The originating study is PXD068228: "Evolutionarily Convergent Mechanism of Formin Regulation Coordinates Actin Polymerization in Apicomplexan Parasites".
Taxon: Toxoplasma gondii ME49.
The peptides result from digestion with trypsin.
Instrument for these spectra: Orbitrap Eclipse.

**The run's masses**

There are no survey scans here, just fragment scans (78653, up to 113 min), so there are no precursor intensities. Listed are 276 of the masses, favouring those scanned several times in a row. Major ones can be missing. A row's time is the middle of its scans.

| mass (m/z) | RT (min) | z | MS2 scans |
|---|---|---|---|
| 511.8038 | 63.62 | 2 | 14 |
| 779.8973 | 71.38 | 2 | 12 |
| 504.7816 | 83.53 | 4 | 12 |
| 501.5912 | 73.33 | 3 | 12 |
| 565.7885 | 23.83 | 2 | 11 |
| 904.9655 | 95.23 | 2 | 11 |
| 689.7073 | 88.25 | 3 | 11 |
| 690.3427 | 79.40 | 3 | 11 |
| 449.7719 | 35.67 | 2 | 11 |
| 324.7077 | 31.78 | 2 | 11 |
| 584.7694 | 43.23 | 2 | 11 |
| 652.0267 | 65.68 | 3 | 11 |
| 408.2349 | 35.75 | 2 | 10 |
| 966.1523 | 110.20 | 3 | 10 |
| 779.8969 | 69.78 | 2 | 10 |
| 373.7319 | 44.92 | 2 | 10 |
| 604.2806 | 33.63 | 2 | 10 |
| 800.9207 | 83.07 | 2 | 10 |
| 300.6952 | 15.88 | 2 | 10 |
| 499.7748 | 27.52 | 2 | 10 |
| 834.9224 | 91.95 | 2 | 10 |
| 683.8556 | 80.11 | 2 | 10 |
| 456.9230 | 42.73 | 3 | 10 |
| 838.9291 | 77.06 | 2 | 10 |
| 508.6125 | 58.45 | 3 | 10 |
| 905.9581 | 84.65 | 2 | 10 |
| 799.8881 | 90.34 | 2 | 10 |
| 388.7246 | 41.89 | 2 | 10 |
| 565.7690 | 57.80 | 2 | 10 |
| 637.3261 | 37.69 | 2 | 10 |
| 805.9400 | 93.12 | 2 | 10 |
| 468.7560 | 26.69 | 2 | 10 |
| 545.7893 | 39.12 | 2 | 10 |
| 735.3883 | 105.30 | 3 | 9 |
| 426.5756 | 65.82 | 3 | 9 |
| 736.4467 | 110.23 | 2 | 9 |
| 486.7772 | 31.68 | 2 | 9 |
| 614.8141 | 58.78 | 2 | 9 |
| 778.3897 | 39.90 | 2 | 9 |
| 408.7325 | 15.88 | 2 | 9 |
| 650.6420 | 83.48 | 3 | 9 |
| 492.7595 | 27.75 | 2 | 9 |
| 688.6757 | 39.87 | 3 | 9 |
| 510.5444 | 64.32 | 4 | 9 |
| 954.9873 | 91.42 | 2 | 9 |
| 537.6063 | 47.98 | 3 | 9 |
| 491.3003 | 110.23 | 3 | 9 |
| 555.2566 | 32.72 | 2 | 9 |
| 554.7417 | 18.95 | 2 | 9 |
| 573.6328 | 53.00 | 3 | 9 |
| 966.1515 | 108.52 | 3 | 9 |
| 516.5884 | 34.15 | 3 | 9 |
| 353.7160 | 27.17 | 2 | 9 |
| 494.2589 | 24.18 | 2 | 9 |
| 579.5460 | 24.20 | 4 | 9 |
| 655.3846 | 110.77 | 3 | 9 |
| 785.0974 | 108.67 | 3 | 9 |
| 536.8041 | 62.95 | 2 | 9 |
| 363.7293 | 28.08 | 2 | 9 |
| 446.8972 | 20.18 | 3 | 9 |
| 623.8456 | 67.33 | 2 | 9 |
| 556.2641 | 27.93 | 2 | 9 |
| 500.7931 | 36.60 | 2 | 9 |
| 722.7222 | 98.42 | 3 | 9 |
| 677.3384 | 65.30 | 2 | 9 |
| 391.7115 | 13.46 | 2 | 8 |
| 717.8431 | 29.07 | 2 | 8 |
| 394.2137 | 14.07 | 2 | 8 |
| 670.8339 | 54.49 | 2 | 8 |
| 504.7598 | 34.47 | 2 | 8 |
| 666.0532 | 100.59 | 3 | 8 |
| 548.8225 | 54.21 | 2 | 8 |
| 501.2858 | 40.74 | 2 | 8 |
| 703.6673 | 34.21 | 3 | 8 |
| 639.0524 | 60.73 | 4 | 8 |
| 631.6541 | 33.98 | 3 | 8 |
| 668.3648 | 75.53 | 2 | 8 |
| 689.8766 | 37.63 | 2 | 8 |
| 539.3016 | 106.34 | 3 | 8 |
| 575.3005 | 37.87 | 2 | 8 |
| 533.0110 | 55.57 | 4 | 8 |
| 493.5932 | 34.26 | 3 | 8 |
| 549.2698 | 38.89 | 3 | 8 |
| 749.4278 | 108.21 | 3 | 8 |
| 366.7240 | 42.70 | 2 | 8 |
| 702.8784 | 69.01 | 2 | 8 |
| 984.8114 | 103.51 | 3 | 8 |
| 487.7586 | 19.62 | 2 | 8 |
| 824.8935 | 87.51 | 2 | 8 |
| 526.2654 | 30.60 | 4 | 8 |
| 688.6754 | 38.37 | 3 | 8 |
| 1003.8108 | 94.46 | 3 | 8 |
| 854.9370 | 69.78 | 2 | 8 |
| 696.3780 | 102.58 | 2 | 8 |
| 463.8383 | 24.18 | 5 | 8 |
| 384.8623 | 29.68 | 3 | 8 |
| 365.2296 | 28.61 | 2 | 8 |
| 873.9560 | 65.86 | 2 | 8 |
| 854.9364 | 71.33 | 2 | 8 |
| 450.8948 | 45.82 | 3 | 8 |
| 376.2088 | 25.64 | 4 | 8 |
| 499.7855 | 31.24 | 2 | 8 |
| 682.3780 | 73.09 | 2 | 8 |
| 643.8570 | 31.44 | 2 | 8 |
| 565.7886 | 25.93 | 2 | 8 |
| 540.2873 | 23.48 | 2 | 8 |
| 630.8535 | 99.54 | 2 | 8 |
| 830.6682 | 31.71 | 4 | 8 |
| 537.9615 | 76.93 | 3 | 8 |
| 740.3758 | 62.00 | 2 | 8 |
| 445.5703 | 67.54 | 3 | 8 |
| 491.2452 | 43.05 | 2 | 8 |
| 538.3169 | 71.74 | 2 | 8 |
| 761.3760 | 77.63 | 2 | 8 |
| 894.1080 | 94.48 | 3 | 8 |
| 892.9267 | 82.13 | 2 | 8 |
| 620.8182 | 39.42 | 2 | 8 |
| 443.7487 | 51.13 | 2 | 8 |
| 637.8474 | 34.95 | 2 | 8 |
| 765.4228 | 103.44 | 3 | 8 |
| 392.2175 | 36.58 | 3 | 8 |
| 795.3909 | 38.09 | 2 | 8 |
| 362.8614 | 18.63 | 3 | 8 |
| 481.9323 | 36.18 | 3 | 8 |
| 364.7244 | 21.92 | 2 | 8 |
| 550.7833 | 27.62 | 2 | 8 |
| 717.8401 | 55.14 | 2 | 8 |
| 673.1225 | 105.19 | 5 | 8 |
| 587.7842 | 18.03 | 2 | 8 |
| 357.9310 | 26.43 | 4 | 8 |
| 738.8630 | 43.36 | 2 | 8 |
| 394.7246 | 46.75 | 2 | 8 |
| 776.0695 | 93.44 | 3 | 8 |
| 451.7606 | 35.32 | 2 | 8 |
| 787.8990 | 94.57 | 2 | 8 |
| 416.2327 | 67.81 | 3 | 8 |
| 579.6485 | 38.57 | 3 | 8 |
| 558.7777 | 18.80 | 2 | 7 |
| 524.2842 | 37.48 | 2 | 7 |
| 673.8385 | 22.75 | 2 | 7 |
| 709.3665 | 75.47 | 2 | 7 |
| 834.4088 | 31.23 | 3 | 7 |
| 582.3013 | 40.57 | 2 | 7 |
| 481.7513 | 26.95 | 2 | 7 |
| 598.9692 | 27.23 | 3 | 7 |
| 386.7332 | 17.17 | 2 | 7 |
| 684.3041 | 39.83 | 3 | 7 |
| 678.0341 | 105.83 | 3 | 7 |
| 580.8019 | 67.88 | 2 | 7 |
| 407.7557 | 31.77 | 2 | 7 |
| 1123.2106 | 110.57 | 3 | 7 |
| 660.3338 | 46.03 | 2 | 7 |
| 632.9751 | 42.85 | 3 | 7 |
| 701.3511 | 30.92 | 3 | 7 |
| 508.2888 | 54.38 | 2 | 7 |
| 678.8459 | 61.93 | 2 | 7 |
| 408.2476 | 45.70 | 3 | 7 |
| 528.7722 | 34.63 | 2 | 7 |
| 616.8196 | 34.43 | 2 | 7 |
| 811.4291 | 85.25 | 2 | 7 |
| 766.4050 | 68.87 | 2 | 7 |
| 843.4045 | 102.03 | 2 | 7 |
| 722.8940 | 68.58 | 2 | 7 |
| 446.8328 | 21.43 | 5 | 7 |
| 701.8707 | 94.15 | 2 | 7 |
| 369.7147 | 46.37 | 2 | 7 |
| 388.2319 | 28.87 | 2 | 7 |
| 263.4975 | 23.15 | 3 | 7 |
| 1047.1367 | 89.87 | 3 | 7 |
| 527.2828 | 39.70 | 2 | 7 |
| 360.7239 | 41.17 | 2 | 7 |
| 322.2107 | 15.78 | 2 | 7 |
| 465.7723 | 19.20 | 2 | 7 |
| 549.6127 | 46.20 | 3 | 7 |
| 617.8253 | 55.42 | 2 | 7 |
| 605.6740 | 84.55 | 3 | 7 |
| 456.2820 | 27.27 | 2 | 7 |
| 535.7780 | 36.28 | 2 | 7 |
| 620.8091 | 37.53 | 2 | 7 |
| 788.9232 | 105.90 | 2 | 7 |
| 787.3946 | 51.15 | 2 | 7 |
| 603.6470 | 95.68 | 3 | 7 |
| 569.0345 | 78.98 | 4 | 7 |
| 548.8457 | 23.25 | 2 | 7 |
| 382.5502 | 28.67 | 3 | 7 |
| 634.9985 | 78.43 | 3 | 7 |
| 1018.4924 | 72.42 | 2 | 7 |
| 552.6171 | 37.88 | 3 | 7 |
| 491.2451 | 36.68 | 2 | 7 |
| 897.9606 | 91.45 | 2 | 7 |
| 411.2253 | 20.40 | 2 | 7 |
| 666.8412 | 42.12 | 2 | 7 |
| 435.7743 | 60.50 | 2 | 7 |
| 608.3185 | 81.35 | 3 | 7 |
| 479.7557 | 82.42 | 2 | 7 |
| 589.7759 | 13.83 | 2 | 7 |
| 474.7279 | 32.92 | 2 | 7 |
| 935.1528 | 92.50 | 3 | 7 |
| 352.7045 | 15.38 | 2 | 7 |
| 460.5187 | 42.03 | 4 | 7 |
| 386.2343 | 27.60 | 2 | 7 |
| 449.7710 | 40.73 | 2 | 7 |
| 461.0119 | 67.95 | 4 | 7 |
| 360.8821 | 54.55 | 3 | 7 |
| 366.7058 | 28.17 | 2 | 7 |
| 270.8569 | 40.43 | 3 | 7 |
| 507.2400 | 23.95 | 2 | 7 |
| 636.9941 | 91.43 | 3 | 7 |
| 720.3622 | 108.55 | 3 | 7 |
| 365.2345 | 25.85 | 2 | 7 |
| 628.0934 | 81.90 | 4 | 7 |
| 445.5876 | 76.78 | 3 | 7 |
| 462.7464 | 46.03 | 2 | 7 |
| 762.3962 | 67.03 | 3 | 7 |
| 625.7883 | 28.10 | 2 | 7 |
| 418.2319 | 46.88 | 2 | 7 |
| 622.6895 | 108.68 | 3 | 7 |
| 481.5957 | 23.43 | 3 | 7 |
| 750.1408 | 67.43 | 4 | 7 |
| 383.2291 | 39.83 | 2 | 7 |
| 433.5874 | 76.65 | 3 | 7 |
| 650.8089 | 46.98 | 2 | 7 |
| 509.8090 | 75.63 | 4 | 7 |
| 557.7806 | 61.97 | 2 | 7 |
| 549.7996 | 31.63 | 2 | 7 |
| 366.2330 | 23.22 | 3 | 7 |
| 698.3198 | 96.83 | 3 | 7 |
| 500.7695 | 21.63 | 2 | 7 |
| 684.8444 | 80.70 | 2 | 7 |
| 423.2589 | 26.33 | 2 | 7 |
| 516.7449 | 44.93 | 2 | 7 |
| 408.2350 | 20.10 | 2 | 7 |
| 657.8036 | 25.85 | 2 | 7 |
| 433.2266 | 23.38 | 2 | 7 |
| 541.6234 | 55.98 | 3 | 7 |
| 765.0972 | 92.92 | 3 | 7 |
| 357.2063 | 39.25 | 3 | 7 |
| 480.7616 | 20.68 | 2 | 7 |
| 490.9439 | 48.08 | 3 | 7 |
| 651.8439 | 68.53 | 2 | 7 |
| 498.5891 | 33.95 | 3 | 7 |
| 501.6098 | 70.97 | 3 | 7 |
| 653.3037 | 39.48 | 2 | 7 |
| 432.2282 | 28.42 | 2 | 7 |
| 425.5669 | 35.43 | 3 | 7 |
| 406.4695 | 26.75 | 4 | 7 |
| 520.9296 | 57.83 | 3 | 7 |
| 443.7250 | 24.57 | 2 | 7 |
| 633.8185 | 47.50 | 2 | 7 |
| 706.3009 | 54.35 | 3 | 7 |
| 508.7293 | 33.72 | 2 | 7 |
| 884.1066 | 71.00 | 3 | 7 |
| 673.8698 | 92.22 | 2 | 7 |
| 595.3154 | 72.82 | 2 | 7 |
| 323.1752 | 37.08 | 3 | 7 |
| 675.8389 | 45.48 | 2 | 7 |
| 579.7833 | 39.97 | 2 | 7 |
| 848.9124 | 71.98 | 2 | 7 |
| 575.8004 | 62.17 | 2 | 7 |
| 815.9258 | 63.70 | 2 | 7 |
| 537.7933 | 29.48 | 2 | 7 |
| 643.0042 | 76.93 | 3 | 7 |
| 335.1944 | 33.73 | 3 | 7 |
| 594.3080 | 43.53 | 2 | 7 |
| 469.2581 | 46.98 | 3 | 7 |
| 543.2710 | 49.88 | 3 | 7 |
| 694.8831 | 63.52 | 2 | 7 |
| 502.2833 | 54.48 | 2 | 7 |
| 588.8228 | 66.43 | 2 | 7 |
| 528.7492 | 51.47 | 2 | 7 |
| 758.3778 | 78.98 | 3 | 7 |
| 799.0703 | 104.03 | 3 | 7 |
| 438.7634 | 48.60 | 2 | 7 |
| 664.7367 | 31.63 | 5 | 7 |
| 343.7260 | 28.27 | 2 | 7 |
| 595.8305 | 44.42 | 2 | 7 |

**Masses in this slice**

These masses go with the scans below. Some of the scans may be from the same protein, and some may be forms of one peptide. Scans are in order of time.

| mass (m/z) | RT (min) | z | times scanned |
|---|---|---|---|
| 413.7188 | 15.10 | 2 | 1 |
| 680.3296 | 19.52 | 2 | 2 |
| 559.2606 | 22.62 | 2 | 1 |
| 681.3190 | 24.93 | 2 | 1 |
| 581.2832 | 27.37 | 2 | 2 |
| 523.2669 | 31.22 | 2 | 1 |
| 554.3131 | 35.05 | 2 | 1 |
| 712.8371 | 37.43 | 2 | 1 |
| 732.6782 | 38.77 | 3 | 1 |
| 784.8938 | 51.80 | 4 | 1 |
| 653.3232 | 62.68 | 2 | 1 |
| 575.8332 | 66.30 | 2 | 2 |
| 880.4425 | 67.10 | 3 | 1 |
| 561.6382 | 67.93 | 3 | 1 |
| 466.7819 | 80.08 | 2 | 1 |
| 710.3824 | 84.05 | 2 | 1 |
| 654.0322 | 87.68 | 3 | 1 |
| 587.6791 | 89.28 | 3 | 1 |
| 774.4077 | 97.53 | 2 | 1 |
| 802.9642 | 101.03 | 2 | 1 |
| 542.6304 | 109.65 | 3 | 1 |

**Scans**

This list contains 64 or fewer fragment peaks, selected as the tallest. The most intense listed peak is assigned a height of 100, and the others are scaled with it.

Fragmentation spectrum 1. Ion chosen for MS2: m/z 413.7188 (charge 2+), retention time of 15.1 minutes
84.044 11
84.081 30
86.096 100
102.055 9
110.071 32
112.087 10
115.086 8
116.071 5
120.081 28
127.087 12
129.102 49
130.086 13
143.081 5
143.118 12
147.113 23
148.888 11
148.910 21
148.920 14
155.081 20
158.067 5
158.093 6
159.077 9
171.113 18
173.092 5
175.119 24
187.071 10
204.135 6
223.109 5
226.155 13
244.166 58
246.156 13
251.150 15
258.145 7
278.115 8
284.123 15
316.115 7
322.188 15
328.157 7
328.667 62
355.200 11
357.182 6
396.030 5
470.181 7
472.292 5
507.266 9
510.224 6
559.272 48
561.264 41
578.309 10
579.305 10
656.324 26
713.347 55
What it could be:
1. LGPGEEPK (secure, 99%)
From: Zinc finger, C3HC4 type (RING finger) domain-containing protein (TGME49_223880, S8F0B3)
Annotated peaks: 147.113 [y1], 244.166 [y2], 559.272 [y5], 656.324 [y6], 328.667 [y6++], 713.347 [y7], 171.113 [b2], 129.102 [y1-H2O], 130.086 [y1-NH3], 226.155 [y2-H2O], 355.200 [y3-H2O], 143.118 [a2], 127.087 [internal GP-CO], 155.081 [internal GP], 159.077 [internal GE-CO], 187.071 [internal GE], 284.123 [internal PGE], 316.115 [internal GEE], 84.044 [E-H2O immonium], 84.081 [K-NH3 immonium], 86.096 [L/I immonium], 102.055 [E immonium]

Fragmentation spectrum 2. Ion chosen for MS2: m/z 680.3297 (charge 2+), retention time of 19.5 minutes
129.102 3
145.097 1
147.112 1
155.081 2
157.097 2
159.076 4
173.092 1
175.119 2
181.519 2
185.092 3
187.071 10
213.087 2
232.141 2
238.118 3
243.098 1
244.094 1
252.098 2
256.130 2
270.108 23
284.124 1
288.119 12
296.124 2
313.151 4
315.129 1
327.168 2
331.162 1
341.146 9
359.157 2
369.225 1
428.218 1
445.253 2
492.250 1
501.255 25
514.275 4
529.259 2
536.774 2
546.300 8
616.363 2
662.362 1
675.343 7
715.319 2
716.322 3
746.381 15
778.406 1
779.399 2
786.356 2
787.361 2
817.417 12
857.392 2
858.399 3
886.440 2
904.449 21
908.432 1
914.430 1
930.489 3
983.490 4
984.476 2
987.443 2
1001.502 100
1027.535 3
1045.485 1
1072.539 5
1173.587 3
What it could be:
1. GETAPSAAETNVGR (secure, 99%)
From: Zinc finger, C3HC4 type (RING finger) domain-containing protein (TGME49_223880, S8F0B3)
Annotated peaks: 175.119 [y1], 232.141 [y2], 445.253 [y4], 546.300 [y5], 675.343 [y6], 746.381 [y7], 817.417 [y8], 904.449 [y9], 1001.502 [y10], 501.255 [y10++], 1072.539 [y11], 536.774 [y11++], 1173.587 [y12], 187.071 [b2], 288.119 [b3], 359.157 [b4], 886.440 [y9-H2O], 983.490 [y10-H2O], 984.476 [y10-NH3], 492.250 [y10-H2O++], 270.108 [b3-H2O], 341.146 [b4-H2O], 159.076 [a2], 331.162 [a4], 129.102 [internal VG-CO], 145.097 [internal TA-CO], 155.081 [internal TA-H2O], 157.097 [internal VG], 173.092 [internal TA], 185.092 [internal PS], 238.118 [internal APS-H2O], 256.130 [internal APS], 327.168 [internal APSA]

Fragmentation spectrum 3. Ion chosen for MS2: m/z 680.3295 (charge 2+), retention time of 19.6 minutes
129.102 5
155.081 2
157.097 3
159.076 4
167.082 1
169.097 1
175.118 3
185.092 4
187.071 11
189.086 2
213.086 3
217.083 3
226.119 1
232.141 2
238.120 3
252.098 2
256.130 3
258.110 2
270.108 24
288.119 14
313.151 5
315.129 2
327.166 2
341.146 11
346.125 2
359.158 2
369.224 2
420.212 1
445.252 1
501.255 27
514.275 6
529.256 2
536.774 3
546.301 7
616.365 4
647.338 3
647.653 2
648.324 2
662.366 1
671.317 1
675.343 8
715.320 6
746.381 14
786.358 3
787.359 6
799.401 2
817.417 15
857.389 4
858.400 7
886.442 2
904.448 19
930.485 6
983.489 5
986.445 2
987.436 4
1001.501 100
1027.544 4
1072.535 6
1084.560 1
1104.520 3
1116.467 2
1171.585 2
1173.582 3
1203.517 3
Same precursor as scan 2 and at about the same time. The peaks in common include scan 2's y7, y8, y9, y10, y10++, y11, y11++ and y12.
What it could be:
1. GETAPSAAETNVGR (secure, 99%)
From: Zinc finger, C3HC4 type (RING finger) domain-containing protein (TGME49_223880, S8F0B3)
Annotated peaks: 175.118 [y1], 232.141 [y2], 445.252 [y4], 546.301 [y5], 675.343 [y6], 746.381 [y7], 817.417 [y8], 904.448 [y9], 1001.501 [y10], 501.255 [y10++], 1072.535 [y11], 536.774 [y11++], 1173.582 [y12], 187.071 [b2], 288.119 [b3], 359.158 [b4], 799.401 [y8-H2O], 886.442 [y9-H2O], 983.489 [y10-H2O], 270.108 [b3-H2O], 341.146 [b4-H2O], 159.076 [a2], 671.317 [parent-H2O++], 129.102 [internal VG-CO], 157.097 [internal VG], 167.082 [internal PS-H2O], 169.097 [internal AP], 185.092 [internal PS], 238.120 [internal APS-H2O], 256.130 [internal APS], 327.166 [internal APSA]

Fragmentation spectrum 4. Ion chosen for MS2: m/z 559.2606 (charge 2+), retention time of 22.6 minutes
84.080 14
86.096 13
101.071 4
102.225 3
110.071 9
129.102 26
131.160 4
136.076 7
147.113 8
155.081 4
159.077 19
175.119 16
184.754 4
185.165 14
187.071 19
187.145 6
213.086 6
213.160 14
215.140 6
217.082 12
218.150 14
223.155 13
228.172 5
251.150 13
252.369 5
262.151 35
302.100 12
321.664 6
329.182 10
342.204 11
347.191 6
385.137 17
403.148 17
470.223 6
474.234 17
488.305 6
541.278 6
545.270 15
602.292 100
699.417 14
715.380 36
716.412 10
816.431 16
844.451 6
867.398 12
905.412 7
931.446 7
What it could be:
1. DADTLGAPDSR (secure, 99%)
From: Zinc finger, C3HC4 type (RING finger) domain-containing protein (TGME49_223880, S8F0B3)
Annotated peaks: 175.119 [y1], 262.151 [y2], 474.234 [y4], 545.270 [y5], 602.292 [y6], 715.380 [y7], 816.431 [y8], 931.446 [y9], 187.071 [b2], 302.100 [b3], 403.148 [b4], 385.137 [b4-H2O], 159.077 [a2], 187.145 [internal TL-CO], 213.086 [internal PD], 215.140 [internal TL], 217.082 [internal DT], 86.096 [L/I immonium]

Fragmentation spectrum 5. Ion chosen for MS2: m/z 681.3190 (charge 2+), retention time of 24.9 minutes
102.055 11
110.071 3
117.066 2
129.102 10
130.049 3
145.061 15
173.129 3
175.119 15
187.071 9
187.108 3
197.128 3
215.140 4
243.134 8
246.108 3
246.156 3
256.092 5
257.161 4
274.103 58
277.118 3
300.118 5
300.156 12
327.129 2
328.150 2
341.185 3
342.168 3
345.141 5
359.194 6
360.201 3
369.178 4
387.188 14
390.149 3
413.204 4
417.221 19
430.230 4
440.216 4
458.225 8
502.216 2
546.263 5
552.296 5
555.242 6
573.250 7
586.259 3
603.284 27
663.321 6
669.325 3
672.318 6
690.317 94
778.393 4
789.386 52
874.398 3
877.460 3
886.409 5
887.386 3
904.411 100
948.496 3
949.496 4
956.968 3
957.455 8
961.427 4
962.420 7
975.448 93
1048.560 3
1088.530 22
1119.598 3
What it could be:
1. SGELADVSGEGGQR (secure, 99%)
From: Zinc finger, C3HC4 type (RING finger) domain-containing protein (TGME49_223880, S8F0B3)
Annotated peaks: 175.119 [y1], 360.201 [y3], 417.221 [y4], 546.263 [y5], 603.284 [y6], 690.317 [y7], 789.386 [y8], 904.411 [y9], 975.448 [y10], 1088.530 [y11], 145.061 [b2], 274.103 [b3], 387.188 [b4], 458.225 [b5], 573.250 [b6], 672.318 [b7], 586.259 [y6-NH3], 886.409 [y9-H2O], 887.386 [y9-NH3], 256.092 [b3-H2O], 369.178 [b4-H2O], 440.216 [b5-H2O], 555.242 [b6-H2O], 117.066 [a2], 246.108 [a3], 359.194 [a4], 430.230 [a5], 187.071 [internal GE], 187.108 [internal VS], 215.140 [internal EL-CO], 243.134 [internal EL], 300.156 [internal GEL], 102.055 [E immonium]

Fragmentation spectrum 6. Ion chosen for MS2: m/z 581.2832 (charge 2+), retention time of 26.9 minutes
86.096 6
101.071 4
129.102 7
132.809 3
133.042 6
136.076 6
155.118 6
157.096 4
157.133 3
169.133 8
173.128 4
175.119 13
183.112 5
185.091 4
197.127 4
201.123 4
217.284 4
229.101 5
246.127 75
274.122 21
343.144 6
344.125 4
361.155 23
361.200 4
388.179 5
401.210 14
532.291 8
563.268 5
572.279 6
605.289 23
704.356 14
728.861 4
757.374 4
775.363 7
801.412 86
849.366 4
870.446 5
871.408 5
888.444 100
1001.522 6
What it could be:
1. C(cam)LSPVAETER (secure, 99%)
From: Zinc finger, C3HC4 type (RING finger) domain-containing protein (TGME49_223880, S8F0B3)
Annotated peaks: 175.119 [y1], 605.289 [y5], 704.356 [y6], 801.412 [y7], 401.210 [y7++], 888.444 [y8], 1001.522 [y9], 274.122 [b2], 361.155 [b3], 388.179 [y3-NH3], 871.408 [y8-NH3], 343.144 [b3-H2O], 133.042 [a1], 246.127 [a2], 572.279 [parent-H2O++], 157.096 [internal SP-CO], 169.133 [internal PV-CO], 173.128 [internal LS-CO], 183.112 [internal LS-H2O], 185.091 [internal SP], 197.127 [internal PV], 201.123 [internal LS], 86.096 [L/I immonium]

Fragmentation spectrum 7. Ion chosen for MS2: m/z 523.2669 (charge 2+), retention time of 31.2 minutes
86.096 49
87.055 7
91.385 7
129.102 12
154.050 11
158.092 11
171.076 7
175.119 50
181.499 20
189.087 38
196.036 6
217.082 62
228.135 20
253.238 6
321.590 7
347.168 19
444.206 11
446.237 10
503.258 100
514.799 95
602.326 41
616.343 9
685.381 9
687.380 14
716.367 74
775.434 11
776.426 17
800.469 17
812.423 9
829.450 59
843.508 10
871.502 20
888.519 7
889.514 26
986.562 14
What it could be:
1. SELNVGVGDR (secure, 99%)
From: Zinc finger, C3HC4 type (RING finger) domain-containing protein (TGME49_223880, S8F0B3)
Annotated peaks: 175.119 [y1], 347.168 [y3], 446.237 [y4], 503.258 [y5], 602.326 [y6], 716.367 [y7], 829.450 [y8], 217.082 [b2], 444.206 [b4], 158.092 [y1-NH3], 812.423 [y8-NH3], 189.087 [a2], 228.135 [internal LN], 86.096 [L/I immonium], 87.055 [N immonium]

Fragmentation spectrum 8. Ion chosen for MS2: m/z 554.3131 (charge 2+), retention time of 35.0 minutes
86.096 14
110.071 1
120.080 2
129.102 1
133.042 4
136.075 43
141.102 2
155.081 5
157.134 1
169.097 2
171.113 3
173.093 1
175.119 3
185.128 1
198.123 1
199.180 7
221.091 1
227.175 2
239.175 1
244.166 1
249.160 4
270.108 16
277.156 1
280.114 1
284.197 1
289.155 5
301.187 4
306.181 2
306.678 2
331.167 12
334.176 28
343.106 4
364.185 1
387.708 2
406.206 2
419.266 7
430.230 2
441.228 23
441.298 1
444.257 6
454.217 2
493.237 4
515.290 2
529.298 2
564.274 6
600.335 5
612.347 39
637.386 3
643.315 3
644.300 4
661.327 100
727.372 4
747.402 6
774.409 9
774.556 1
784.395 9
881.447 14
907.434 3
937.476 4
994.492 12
What it could be:
1. LIPGDPAPATR (secure, 99%)
From: Zinc finger, C3HC4 type (RING finger) domain-containing protein (TGME49_223880, S8F0B3)
Annotated peaks: 175.119 [y1], 444.257 [y4], 515.290 [y5], 612.347 [y6], 306.678 [y6++], 727.372 [y7], 784.395 [y8], 881.447 [y9], 441.228 [y9++], 227.175 [b2], 199.180 [a2], 270.108 [internal PGD], 86.096 [L/I immonium]
Likely co-fragmented peptide: IGYLPASGSSR [z=2] - 171.113 [b2], 334.176 [b3], 406.206 [y4], 493.237 [y5], 564.274 [y6], 661.327 [y7], 774.409 [y8], 937.476 [y9], 994.492 [y10]

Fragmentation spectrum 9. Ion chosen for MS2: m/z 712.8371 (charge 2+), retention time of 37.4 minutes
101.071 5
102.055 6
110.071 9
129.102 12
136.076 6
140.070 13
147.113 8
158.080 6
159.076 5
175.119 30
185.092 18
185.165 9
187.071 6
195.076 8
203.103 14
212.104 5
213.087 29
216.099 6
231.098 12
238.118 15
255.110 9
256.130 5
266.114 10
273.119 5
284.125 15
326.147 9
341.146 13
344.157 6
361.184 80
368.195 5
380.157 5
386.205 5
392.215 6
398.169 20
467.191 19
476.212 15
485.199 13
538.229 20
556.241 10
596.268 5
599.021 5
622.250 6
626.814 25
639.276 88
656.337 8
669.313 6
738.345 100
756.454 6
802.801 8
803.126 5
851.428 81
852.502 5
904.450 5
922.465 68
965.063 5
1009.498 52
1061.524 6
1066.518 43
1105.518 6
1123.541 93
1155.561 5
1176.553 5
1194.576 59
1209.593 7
What it could be:
1. ETAGGSALVYDGER (secure, 99%)
From: Zinc finger, C3HC4 type (RING finger) domain-containing protein (TGME49_223880, S8F0B3)
Annotated peaks: 175.119 [y1], 361.184 [y3], 476.212 [y4], 639.276 [y5], 738.345 [y6], 851.428 [y7], 922.465 [y8], 1009.498 [y9], 1066.518 [y10], 1123.541 [y11], 1194.576 [y12], 231.098 [b2], 344.157 [y3-NH3], 622.250 [y5-NH3], 904.450 [y8-H2O], 213.087 [b2-H2O], 284.125 [b3-H2O], 341.146 [b4-H2O], 398.169 [b5-H2O], 485.199 [b6-H2O], 556.241 [b7-H2O], 102.055 [a1], 203.103 [a2], 159.076 [internal SA], 187.071 [internal GE], 216.099 [internal GSA], 273.119 [internal AGGS], 136.076 [Y immonium]

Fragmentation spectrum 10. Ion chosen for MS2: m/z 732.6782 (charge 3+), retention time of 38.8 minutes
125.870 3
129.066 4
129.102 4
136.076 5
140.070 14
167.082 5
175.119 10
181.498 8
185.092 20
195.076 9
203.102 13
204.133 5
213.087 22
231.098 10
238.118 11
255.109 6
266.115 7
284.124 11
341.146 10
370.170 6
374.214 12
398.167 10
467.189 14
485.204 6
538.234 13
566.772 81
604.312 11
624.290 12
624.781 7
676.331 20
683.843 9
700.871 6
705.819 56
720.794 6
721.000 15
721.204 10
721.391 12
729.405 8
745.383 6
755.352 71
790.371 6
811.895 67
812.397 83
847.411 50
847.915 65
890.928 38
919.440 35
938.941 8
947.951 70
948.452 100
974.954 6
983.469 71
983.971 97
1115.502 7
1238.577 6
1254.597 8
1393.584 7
What it could be:
1. ETAGGSALVYDGERGETEAGAR (secure, 99%)
From: Zinc finger, C3HC4 type (RING finger) domain-containing protein (TGME49_223880, S8F0B3)
Annotated peaks: 175.119 [y1], 374.214 [y4], 604.312 [y6], 790.371 [y8], 566.772 [y11++], 624.290 [y12++], 705.819 [y13++], 755.352 [y14++], 811.895 [y15++], 847.411 [y16++], 890.928 [y17++], 919.440 [y18++], 947.951 [y19++], 983.469 [y20++], 231.098 [b2], 1115.502 [y11-NH3], 938.941 [y19-H2O++], 974.954 [y20-NH3++], 213.087 [b2-H2O], 284.124 [b3-H2O], 341.146 [b4-H2O], 398.167 [b5-H2O], 485.204 [b6-H2O], 203.102 [a2], 129.066 [internal AG], 136.076 [Y immonium], 812.397 [y15++ 13C], 847.915 [y16++ 13C], 948.452 [y19++ 13C], 983.971 [y20++ 13C]

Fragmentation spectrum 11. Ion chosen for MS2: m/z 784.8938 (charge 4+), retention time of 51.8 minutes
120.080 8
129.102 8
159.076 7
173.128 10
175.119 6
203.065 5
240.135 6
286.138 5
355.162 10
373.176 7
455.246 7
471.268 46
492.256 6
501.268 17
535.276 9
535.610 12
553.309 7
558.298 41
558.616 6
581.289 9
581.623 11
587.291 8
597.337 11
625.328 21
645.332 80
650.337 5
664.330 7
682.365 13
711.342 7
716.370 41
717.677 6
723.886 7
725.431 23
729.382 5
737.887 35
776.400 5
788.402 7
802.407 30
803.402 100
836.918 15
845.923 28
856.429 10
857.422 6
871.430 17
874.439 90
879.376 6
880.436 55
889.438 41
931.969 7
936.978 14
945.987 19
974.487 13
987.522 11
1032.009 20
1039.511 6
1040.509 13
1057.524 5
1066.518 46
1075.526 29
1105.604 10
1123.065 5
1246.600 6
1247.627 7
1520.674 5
What it could be:
1. RPLTEKPPADSGPQESSLGDSLASASSPAAGR (secure, 99%)
From: Zinc finger, C3HC4 type (RING finger) domain-containing protein (TGME49_223880, S8F0B3)
Annotated peaks: 175.119 [y1], 471.268 [y5], 558.298 [y6], 645.332 [y7], 716.370 [y8], 803.402 [y9], 874.439 [y10], 987.522 [y11], 1246.600 [y14], 597.337 [b5], 725.431 [b6], 1105.604 [b10], 553.309 [b10++], 625.328 [b12++], 737.887 [b14++], 492.256 [b14+++], 802.407 [b15++], 535.276 [b15+++], 845.923 [b16++], 889.438 [b17++], 945.987 [b18++], 974.487 [b19++], 1032.009 [b20++], 1075.526 [b21++], 856.429 [y10-H2O], 857.422 [y10-NH3], 1057.524 [y12-NH3], 729.382 [b14-NH3++], 836.918 [b16-H2O++], 880.436 [b17-H2O++], 936.978 [b18-H2O++], 1066.518 [b21-H2O++], 1123.065 [b22-H2O++], 159.076 [internal AS], 203.065 [internal DS], 240.135 [internal PAA], 286.138 [internal LGD], 355.162 [internal PQE], 535.610 [b15+++ 13C]

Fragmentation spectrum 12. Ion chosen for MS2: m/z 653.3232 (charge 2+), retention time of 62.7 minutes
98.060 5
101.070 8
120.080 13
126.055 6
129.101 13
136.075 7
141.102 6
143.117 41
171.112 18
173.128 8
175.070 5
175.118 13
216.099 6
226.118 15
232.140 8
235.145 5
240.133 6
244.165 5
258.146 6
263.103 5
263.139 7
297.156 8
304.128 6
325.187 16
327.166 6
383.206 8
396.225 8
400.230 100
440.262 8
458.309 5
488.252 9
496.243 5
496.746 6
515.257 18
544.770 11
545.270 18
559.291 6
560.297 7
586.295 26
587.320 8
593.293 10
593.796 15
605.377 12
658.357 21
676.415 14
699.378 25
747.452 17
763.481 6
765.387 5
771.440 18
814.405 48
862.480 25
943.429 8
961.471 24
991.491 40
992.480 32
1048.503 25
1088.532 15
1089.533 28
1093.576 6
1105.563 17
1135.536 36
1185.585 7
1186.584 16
What it could be:
1. GISSFDLADPQR (secure, 99%)
From: Zinc finger, C3HC4 type (RING finger) domain-containing protein (TGME49_223880, S8F0B3)
Annotated peaks: 175.118 [y1], 400.230 [y3], 515.257 [y4], 586.295 [y5], 699.378 [y6], 814.405 [y7], 961.471 [y8], 1048.503 [y9], 1135.536 [y10], 171.112 [b2], 258.146 [b3], 383.206 [y3-NH3], 240.133 [b3-H2O], 327.166 [b4-H2O], 143.117 [a2], 175.070 [internal SS], 226.118 [internal PQ], 263.103 [internal FD], 101.070 [Q immonium], 120.080 [F immonium]

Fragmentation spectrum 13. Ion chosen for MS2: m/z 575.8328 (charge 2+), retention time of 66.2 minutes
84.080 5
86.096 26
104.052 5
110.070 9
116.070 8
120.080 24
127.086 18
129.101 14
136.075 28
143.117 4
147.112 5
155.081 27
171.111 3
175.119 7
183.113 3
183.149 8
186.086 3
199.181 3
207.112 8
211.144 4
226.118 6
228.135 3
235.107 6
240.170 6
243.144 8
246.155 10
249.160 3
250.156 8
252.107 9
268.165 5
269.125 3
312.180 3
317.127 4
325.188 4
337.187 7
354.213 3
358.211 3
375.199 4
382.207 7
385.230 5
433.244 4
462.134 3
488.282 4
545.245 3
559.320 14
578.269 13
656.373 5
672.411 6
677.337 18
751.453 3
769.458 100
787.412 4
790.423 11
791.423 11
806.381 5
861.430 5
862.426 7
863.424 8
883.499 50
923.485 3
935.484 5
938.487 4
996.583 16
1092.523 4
What it could be:
1. GPINPLALEAR (secure, 99%)
From: Zinc finger, C3HC4 type (RING finger) domain-containing protein (TGME49_223880, S8F0B3)
Annotated peaks: 175.119 [y1], 246.155 [y2], 375.199 [y3], 488.282 [y4], 559.320 [y5], 769.458 [y7], 385.230 [y7++], 883.499 [y8], 996.583 [y9], 155.081 [b2], 268.165 [b3], 382.207 [b4], 751.453 [y7-H2O], 433.244 [y8-H2O++], 250.156 [b3-H2O], 127.086 [a2], 240.170 [a3], 354.213 [a4], 183.149 [internal PI-CO], 211.144 [internal PI], 228.135 [internal IN], 325.188 [internal PIN], 86.096 [L/I immonium]

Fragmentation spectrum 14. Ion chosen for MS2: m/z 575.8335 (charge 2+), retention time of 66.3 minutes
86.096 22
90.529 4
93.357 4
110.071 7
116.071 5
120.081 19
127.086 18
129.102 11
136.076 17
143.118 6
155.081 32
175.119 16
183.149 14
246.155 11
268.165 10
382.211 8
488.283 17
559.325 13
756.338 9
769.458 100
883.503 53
Same precursor as scan 13 and at about the same time. Recurring here: that scan's b3, b4, y1, y2, y4, y5, y7 and y8.
What it could be:
1. GPINPLALEAR (secure, 99%)
From: Zinc finger, C3HC4 type (RING finger) domain-containing protein (TGME49_223880, S8F0B3)
Annotated peaks: 175.119 [y1], 246.155 [y2], 488.283 [y4], 559.325 [y5], 769.458 [y7], 883.503 [y8], 155.081 [b2], 268.165 [b3], 382.211 [b4], 127.086 [a2], 86.096 [L/I immonium]

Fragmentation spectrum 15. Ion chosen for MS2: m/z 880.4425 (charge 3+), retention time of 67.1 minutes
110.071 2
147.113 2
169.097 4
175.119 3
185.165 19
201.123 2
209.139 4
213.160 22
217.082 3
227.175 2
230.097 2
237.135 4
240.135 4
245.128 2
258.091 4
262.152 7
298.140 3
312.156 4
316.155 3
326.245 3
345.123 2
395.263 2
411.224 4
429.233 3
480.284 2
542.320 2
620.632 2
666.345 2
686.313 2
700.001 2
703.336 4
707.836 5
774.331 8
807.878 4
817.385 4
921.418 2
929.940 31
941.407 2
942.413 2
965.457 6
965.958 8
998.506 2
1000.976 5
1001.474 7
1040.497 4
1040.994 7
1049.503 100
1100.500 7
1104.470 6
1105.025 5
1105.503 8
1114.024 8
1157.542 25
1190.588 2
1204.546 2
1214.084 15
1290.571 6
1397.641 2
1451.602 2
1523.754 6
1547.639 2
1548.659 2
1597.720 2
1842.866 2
What it could be:
1. VLLSEPAAPFAEASRPGENPGGTESR (secure, 99%)
From: Zinc finger, C3HC4 type (RING finger) domain-containing protein (TGME49_223880, S8F0B3)
Annotated peaks: 175.119 [y1], 262.152 [y2], 703.336 [y7], 817.385 [y8], 1100.500 [y11], 707.836 [y14++], 807.878 [y16++], 929.940 [y18++], 965.457 [y19++], 1000.976 [y20++], 1049.503 [y21++], 1114.024 [y22++], 1157.542 [y23++], 1214.084 [y24++], 213.160 [b2], 326.245 [b3], 542.320 [b5], 245.128 [y2-NH3], 686.313 [y7-NH3], 1397.641 [y14-NH3], 1597.720 [y16-NH3], 921.418 [y18-NH3++], 1040.497 [y21-H2O++], 1040.994 [y21-NH3++], 1105.025 [y22-H2O++], 1105.503 [y22-NH3++], 395.263 [b4-H2O], 185.165 [a2], 169.097 [internal PA], 201.123 [internal LS], 217.082 [internal SE], 227.175 [internal LL], 240.135 [internal PAA], 298.140 [internal EPA], 965.958 [y19++ 13C], 1001.474 [y20++ 13C]

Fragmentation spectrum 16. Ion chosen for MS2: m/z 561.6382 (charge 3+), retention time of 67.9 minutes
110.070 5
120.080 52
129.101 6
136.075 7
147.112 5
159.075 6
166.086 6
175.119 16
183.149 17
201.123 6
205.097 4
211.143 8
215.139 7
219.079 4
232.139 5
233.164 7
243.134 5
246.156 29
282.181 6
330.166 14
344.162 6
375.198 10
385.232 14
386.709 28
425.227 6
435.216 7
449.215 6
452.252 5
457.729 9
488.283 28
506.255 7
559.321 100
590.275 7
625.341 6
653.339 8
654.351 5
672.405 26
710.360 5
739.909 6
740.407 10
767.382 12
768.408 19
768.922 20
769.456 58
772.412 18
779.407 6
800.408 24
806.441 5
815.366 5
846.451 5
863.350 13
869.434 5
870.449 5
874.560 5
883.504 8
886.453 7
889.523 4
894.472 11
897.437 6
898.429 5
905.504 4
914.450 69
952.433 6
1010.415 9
Compared with scan 14, this peptide measures about 532.24 Da heavier. Recurring here: scan 14's y1, y2, y4, y5, y7 and y8. Shifted by that mass: scan 14's b3 to 800.408 (b8 here), b4 to 914.450 (b9 here).
What it could be:
1. FGGDRGPINPLALEAR (secure, 99%)
From: Zinc finger, C3HC4 type (RING finger) domain-containing protein (TGME49_223880, S8F0B3)
Annotated peaks: 175.119 [y1], 246.156 [y2], 375.198 [y3], 488.283 [y4], 559.321 [y5], 672.405 [y6], 769.456 [y7], 385.232 [y7++], 883.504 [y8], 739.909 [y14++], 768.408 [y15++], 205.097 [b2], 590.275 [b6], 344.162 [b7++], 800.408 [b8], 914.450 [b9], 457.729 [b9++], 506.255 [b10++], 449.215 [b9-NH3++], 772.412 [a8], 886.453 [a9], 183.149 [internal PI-CO], 211.143 [internal PI], 215.139 [internal LE-CO], 243.134 [internal LE], 282.181 [internal PLA], 120.080 [F immonium], 740.407 [y14++ 13C]

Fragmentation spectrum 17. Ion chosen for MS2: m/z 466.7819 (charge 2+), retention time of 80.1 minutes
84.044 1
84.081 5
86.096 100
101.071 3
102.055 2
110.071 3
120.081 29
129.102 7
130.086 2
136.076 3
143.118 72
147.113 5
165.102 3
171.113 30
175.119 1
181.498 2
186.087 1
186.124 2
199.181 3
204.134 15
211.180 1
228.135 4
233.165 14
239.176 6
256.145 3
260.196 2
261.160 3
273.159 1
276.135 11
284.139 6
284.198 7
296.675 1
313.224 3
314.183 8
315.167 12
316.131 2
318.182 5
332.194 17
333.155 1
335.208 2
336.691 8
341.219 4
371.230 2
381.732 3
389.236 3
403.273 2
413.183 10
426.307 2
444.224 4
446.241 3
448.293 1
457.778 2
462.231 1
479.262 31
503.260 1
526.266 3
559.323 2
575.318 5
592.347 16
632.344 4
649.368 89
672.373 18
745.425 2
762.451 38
What it could be:
1. GLLGLFQGK (secure, 99%)
From: Zinc finger, C3HC4 type (RING finger) domain-containing protein (TGME49_223880, S8F0B3)
Annotated peaks: 147.113 [y1], 204.134 [y2], 332.194 [y3], 479.262 [y4], 592.347 [y5], 296.675 [y5++], 649.368 [y6], 762.451 [y7], 381.732 [y7++], 171.113 [b2], 284.198 [b3], 341.219 [b4], 129.102 [y1-H2O], 130.086 [y1-NH3], 186.124 [y2-H2O], 314.183 [y3-H2O], 315.167 [y3-NH3], 462.231 [y4-NH3], 575.318 [y5-NH3], 632.344 [y6-NH3], 745.425 [y7-NH3], 143.118 [a2], 313.224 [a4], 457.778 [parent-H2O++], 186.087 [internal QG], 233.165 [internal LF-CO], 261.160 [internal LF], 276.135 [internal FQ], 318.182 [internal GLF], 333.155 [internal FQG], 446.241 [internal GLFQ], 84.044 [Q-NH3 immonium], 84.081 [K-NH3 immonium], 86.096 [L/I immonium], 101.071 [Q immonium], 120.081 [F immonium]

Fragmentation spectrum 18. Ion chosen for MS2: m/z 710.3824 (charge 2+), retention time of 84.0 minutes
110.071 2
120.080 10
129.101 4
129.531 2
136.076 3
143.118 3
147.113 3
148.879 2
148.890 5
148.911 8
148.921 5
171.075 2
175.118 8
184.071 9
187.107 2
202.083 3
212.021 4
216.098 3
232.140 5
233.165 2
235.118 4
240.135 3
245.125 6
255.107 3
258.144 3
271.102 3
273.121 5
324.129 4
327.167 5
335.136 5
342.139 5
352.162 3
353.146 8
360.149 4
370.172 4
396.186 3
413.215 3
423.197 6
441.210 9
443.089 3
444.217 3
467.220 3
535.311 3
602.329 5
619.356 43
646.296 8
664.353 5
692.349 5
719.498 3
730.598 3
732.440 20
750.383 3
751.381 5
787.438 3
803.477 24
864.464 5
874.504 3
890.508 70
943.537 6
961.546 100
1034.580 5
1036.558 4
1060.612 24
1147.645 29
What it could be:
1. GSGASVASALPSFLR (secure, 99%)
From: Zinc finger, C3HC4 type (RING finger) domain-containing protein (TGME49_223880, S8F0B3)
Annotated peaks: 175.118 [y1], 619.356 [y5], 732.440 [y6], 803.477 [y7], 890.508 [y8], 961.546 [y9], 1060.612 [y10], 1147.645 [y11], 202.083 [b3], 273.121 [b4], 360.149 [b5], 602.329 [y5-NH3], 943.537 [y9-H2O], 184.071 [b3-H2O], 255.107 [b4-H2O], 342.139 [b5-H2O], 441.210 [b6-H2O], 245.125 [a4], 187.107 [internal SV], 216.098 [internal SGA], 240.135 [internal ASV-H2O], 258.144 [internal ASV], 120.080 [F immonium]

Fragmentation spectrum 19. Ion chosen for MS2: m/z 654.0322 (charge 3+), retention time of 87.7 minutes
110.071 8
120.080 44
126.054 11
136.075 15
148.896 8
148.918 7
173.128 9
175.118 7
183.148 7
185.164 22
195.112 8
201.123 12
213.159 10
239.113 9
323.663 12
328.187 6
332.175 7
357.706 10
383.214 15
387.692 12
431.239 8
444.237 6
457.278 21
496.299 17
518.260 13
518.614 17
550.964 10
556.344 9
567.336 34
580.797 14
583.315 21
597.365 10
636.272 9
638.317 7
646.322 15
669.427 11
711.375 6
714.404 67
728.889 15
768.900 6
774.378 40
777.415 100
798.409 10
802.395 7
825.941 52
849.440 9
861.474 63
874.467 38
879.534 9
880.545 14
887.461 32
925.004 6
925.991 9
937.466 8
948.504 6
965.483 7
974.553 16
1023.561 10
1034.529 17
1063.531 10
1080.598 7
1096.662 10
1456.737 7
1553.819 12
What it could be:
1. VLPPPPEQQLFFALHAR (secure, 99%)
From: Zinc finger, C3HC4 type (RING finger) domain-containing protein (TGME49_223880, S8F0B3)
Annotated peaks: 175.118 [y1], 383.214 [y3], 496.299 [y4], 567.336 [y5], 714.404 [y6], 357.706 [y6++], 861.474 [y7], 431.239 [y7++], 974.553 [y8], 728.889 [y12++], 1553.819 [y13], 777.415 [y13++], 825.941 [y14++], 550.964 [y14+++], 874.467 [y15++], 583.315 [y15+++], 213.159 [b2], 768.900 [y13-NH3++], 185.164 [a2], 195.112 [internal PP], 518.260 [internal PPPPE], 646.322 [internal PPPPEQ], 110.071 [H immonium], 120.080 [F immonium]

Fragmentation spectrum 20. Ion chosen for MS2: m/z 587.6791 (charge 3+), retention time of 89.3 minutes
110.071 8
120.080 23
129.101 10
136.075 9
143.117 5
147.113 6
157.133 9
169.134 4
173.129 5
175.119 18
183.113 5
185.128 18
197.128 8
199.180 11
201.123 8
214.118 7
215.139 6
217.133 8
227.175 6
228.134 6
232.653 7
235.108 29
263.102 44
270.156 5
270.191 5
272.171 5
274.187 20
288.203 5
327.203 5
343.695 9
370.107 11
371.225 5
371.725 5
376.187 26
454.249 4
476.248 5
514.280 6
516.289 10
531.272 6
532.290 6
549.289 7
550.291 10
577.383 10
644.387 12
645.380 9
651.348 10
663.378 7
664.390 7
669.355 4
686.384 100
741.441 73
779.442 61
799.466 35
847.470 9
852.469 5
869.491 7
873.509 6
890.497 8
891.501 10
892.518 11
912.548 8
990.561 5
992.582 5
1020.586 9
What it could be:
1. RLPPISDLQPGWILR (secure, 99%)
From: Zinc finger, C3HC4 type (RING finger) domain-containing protein (TGME49_223880, S8F0B3)
Annotated peaks: 175.119 [y1], 288.203 [y2], 644.387 [y5], 741.441 [y6], 371.225 [y6++], 869.491 [y7], 270.191 [b2], 232.653 [b4++], 577.383 [b5], 779.442 [b7], 892.518 [b8], 1020.586 [b9], 852.469 [y7-NH3], 992.582 [a9]

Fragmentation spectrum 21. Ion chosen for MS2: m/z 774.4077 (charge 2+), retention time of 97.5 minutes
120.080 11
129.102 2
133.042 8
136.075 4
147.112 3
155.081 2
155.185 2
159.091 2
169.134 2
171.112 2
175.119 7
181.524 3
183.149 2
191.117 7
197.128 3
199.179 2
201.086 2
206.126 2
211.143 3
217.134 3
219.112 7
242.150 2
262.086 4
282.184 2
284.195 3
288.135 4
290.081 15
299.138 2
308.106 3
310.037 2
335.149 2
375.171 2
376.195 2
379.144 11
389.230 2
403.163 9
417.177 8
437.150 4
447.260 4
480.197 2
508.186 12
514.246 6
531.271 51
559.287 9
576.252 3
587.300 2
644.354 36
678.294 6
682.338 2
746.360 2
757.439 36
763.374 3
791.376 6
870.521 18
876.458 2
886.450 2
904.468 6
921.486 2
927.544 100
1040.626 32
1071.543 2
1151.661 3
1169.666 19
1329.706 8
What it could be:
1. AFC(cam)EIGLLLPVC(cam)R (secure, 99%)
From: Zinc finger, C3HC4 type (RING finger) domain-containing protein (TGME49_223880, S8F0B3)
Annotated peaks: 175.119 [y1], 335.149 [y2], 531.271 [y4], 644.354 [y5], 757.439 [y6], 870.521 [y7], 927.544 [y8], 1040.626 [y9], 1169.666 [y10], 1329.706 [y11], 219.112 [b2], 379.144 [b3], 508.186 [b4], 678.294 [b6], 791.376 [b7], 904.468 [b8], 514.246 [y4-NH3], 1151.661 [y10-H2O], 886.450 [b8-H2O], 191.117 [a2], 876.458 [a8], 169.134 [internal PV-CO], 171.112 [internal IG], 183.149 [internal LP-CO], 197.128 [internal PV], 211.143 [internal LP], 262.086 [internal C(cam)E-CO], 284.195 [internal IGL], 290.081 [internal C(cam)E], 308.106 [internal FC(cam)], 403.163 [internal C(cam)EI], 437.150 [internal FC(cam)E], 120.080 [F immonium], 133.042 [C(cam) immonium]

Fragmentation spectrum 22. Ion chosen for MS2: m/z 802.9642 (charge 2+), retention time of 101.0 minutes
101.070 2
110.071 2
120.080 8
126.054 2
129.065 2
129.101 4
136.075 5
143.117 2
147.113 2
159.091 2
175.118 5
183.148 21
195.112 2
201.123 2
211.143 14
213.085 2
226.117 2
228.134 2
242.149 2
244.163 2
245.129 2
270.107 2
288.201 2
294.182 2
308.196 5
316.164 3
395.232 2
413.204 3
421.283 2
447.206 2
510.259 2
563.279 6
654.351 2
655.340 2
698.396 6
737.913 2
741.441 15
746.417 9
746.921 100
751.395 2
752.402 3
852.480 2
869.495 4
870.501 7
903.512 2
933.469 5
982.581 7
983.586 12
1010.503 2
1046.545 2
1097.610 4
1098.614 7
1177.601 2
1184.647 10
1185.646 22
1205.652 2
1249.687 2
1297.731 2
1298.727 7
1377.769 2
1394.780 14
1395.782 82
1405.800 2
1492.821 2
Compared with scan 20, this peptide measures about 156.10 Da lighter. Shared peaks include that scan's y1, y2, y6 and y7. Shifted by that mass: scan 20's b5 to 421.283 (b4 here).
What it could be:
1. LPPISDLQPGWILR (secure, 99%)
From: Zinc finger, C3HC4 type (RING finger) domain-containing protein (TGME49_223880, S8F0B3)
Annotated peaks: 175.118 [y1], 288.201 [y2], 741.441 [y6], 869.495 [y7], 982.581 [y8], 1097.610 [y9], 1184.647 [y10], 1297.731 [y11], 1394.780 [y12], 746.417 [y13++], 211.143 [b2], 308.196 [b3], 421.283 [b4], 852.480 [y7-NH3], 1377.769 [y12-NH3], 737.913 [y13-NH3++], 183.148 [a2], 413.204 [internal PISD], 510.259 [internal PPISD], 101.070 [Q immonium], 159.091 [W immonium]

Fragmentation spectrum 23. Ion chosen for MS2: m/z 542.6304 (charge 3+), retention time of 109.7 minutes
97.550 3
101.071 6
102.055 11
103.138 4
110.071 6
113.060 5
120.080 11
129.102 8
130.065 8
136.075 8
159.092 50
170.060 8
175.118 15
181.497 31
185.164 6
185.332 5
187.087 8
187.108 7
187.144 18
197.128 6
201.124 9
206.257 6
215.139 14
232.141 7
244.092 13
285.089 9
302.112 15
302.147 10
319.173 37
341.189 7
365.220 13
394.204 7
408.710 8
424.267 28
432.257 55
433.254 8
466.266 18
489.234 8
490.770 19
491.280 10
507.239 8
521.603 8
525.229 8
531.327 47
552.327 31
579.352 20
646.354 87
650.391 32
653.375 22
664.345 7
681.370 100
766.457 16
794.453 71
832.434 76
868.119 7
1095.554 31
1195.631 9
What it could be:
1. RGPLQELWDVISGR (secure, 99%)
From: Zinc finger, C3HC4 type (RING finger) domain-containing protein (TGME49_223880, S8F0B3)
Annotated peaks: 175.118 [y1], 232.141 [y2], 319.173 [y3], 432.257 [y4], 531.327 [y5], 646.354 [y6], 832.434 [y7], 424.267 [b4], 552.327 [b5], 681.370 [b6], 341.189 [b6++], 794.453 [b7], 490.770 [b8++], 1095.554 [b9], 302.147 [y3-NH3], 664.345 [b6-NH3], 653.375 [a6], 766.457 [a7], 201.124 [internal IS], 302.112 [internal WD], 101.071 [Q immonium], 102.055 [E immonium], 159.092 [W immonium]

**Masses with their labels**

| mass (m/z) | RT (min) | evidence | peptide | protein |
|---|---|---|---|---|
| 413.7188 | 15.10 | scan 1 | LGPGEEPK | Zinc finger, C3HC4 type (RING finger) domain-containing protein (S8F0B3) |
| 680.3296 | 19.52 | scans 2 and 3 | GETAPSAAETNVGR | Zinc finger, C3HC4 type (RING finger) domain-containing protein (S8F0B3) |
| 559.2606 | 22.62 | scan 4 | DADTLGAPDSR | Zinc finger, C3HC4 type (RING finger) domain-containing protein (S8F0B3) |
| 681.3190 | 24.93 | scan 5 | SGELADVSGEGGQR | Zinc finger, C3HC4 type (RING finger) domain-containing protein (S8F0B3) |
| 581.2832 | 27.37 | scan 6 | C(cam)LSPVAETER | Zinc finger, C3HC4 type (RING finger) domain-containing protein (S8F0B3) |
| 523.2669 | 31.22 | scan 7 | SELNVGVGDR | Zinc finger, C3HC4 type (RING finger) domain-containing protein (S8F0B3) |
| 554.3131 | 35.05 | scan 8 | LIPGDPAPATR | Zinc finger, C3HC4 type (RING finger) domain-containing protein (S8F0B3) |
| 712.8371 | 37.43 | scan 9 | ETAGGSALVYDGER | Zinc finger, C3HC4 type (RING finger) domain-containing protein (S8F0B3) |
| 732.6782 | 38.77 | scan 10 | ETAGGSALVYDGERGETEAGAR | Zinc finger, C3HC4 type (RING finger) domain-containing protein (S8F0B3) |
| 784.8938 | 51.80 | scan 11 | RPLTEKPPADSGPQESSLGDSLASASSPAAGR | Zinc finger, C3HC4 type (RING finger) domain-containing protein (S8F0B3) |
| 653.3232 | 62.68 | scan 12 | GISSFDLADPQR | Zinc finger, C3HC4 type (RING finger) domain-containing protein (S8F0B3) |
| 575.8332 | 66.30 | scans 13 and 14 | GPINPLALEAR | Zinc finger, C3HC4 type (RING finger) domain-containing protein (S8F0B3) |
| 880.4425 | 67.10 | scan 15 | VLLSEPAAPFAEASRPGENPGGTESR | Zinc finger, C3HC4 type (RING finger) domain-containing protein (S8F0B3) |
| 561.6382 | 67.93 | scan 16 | FGGDRGPINPLALEAR | Zinc finger, C3HC4 type (RING finger) domain-containing protein (S8F0B3) |
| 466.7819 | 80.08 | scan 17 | GLLGLFQGK | Zinc finger, C3HC4 type (RING finger) domain-containing protein (S8F0B3) |
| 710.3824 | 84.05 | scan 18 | GSGASVASALPSFLR | Zinc finger, C3HC4 type (RING finger) domain-containing protein (S8F0B3) |
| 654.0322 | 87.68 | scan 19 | VLPPPPEQQLFFALHAR | Zinc finger, C3HC4 type (RING finger) domain-containing protein (S8F0B3) |
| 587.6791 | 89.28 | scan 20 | RLPPISDLQPGWILR | Zinc finger, C3HC4 type (RING finger) domain-containing protein (S8F0B3) |
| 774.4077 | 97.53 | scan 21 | AFC(cam)EIGLLLPVC(cam)R | Zinc finger, C3HC4 type (RING finger) domain-containing protein (S8F0B3) |
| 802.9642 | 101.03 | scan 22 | LPPISDLQPGWILR | Zinc finger, C3HC4 type (RING finger) domain-containing protein (S8F0B3) |
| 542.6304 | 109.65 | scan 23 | RGPLQELWDVISGR | Zinc finger, C3HC4 type (RING finger) domain-containing protein (S8F0B3) |

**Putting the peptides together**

- Scans 1, 2, 3, 4, 5, 6, 7, 8, 9, 10, 11, 12, 13, 14, 15, 16, 17, 18, 19, 20, 21, 22 and 23: 21 peptides of Zinc finger, C3HC4 type (RING finger) domain-containing protein (TGME49_223880, S8F0B3). These scans cover residues 520-533, 542-551, 725-750, 797-824, 996-1010, 1127-1134, 1251-1261, 1544-1555, 1645-1657, 1751-1764, 1792-1827, 1895-1904, 2100-2114, 2176-2207, 2310-2318 and 2435-2450 of its 3893 residues.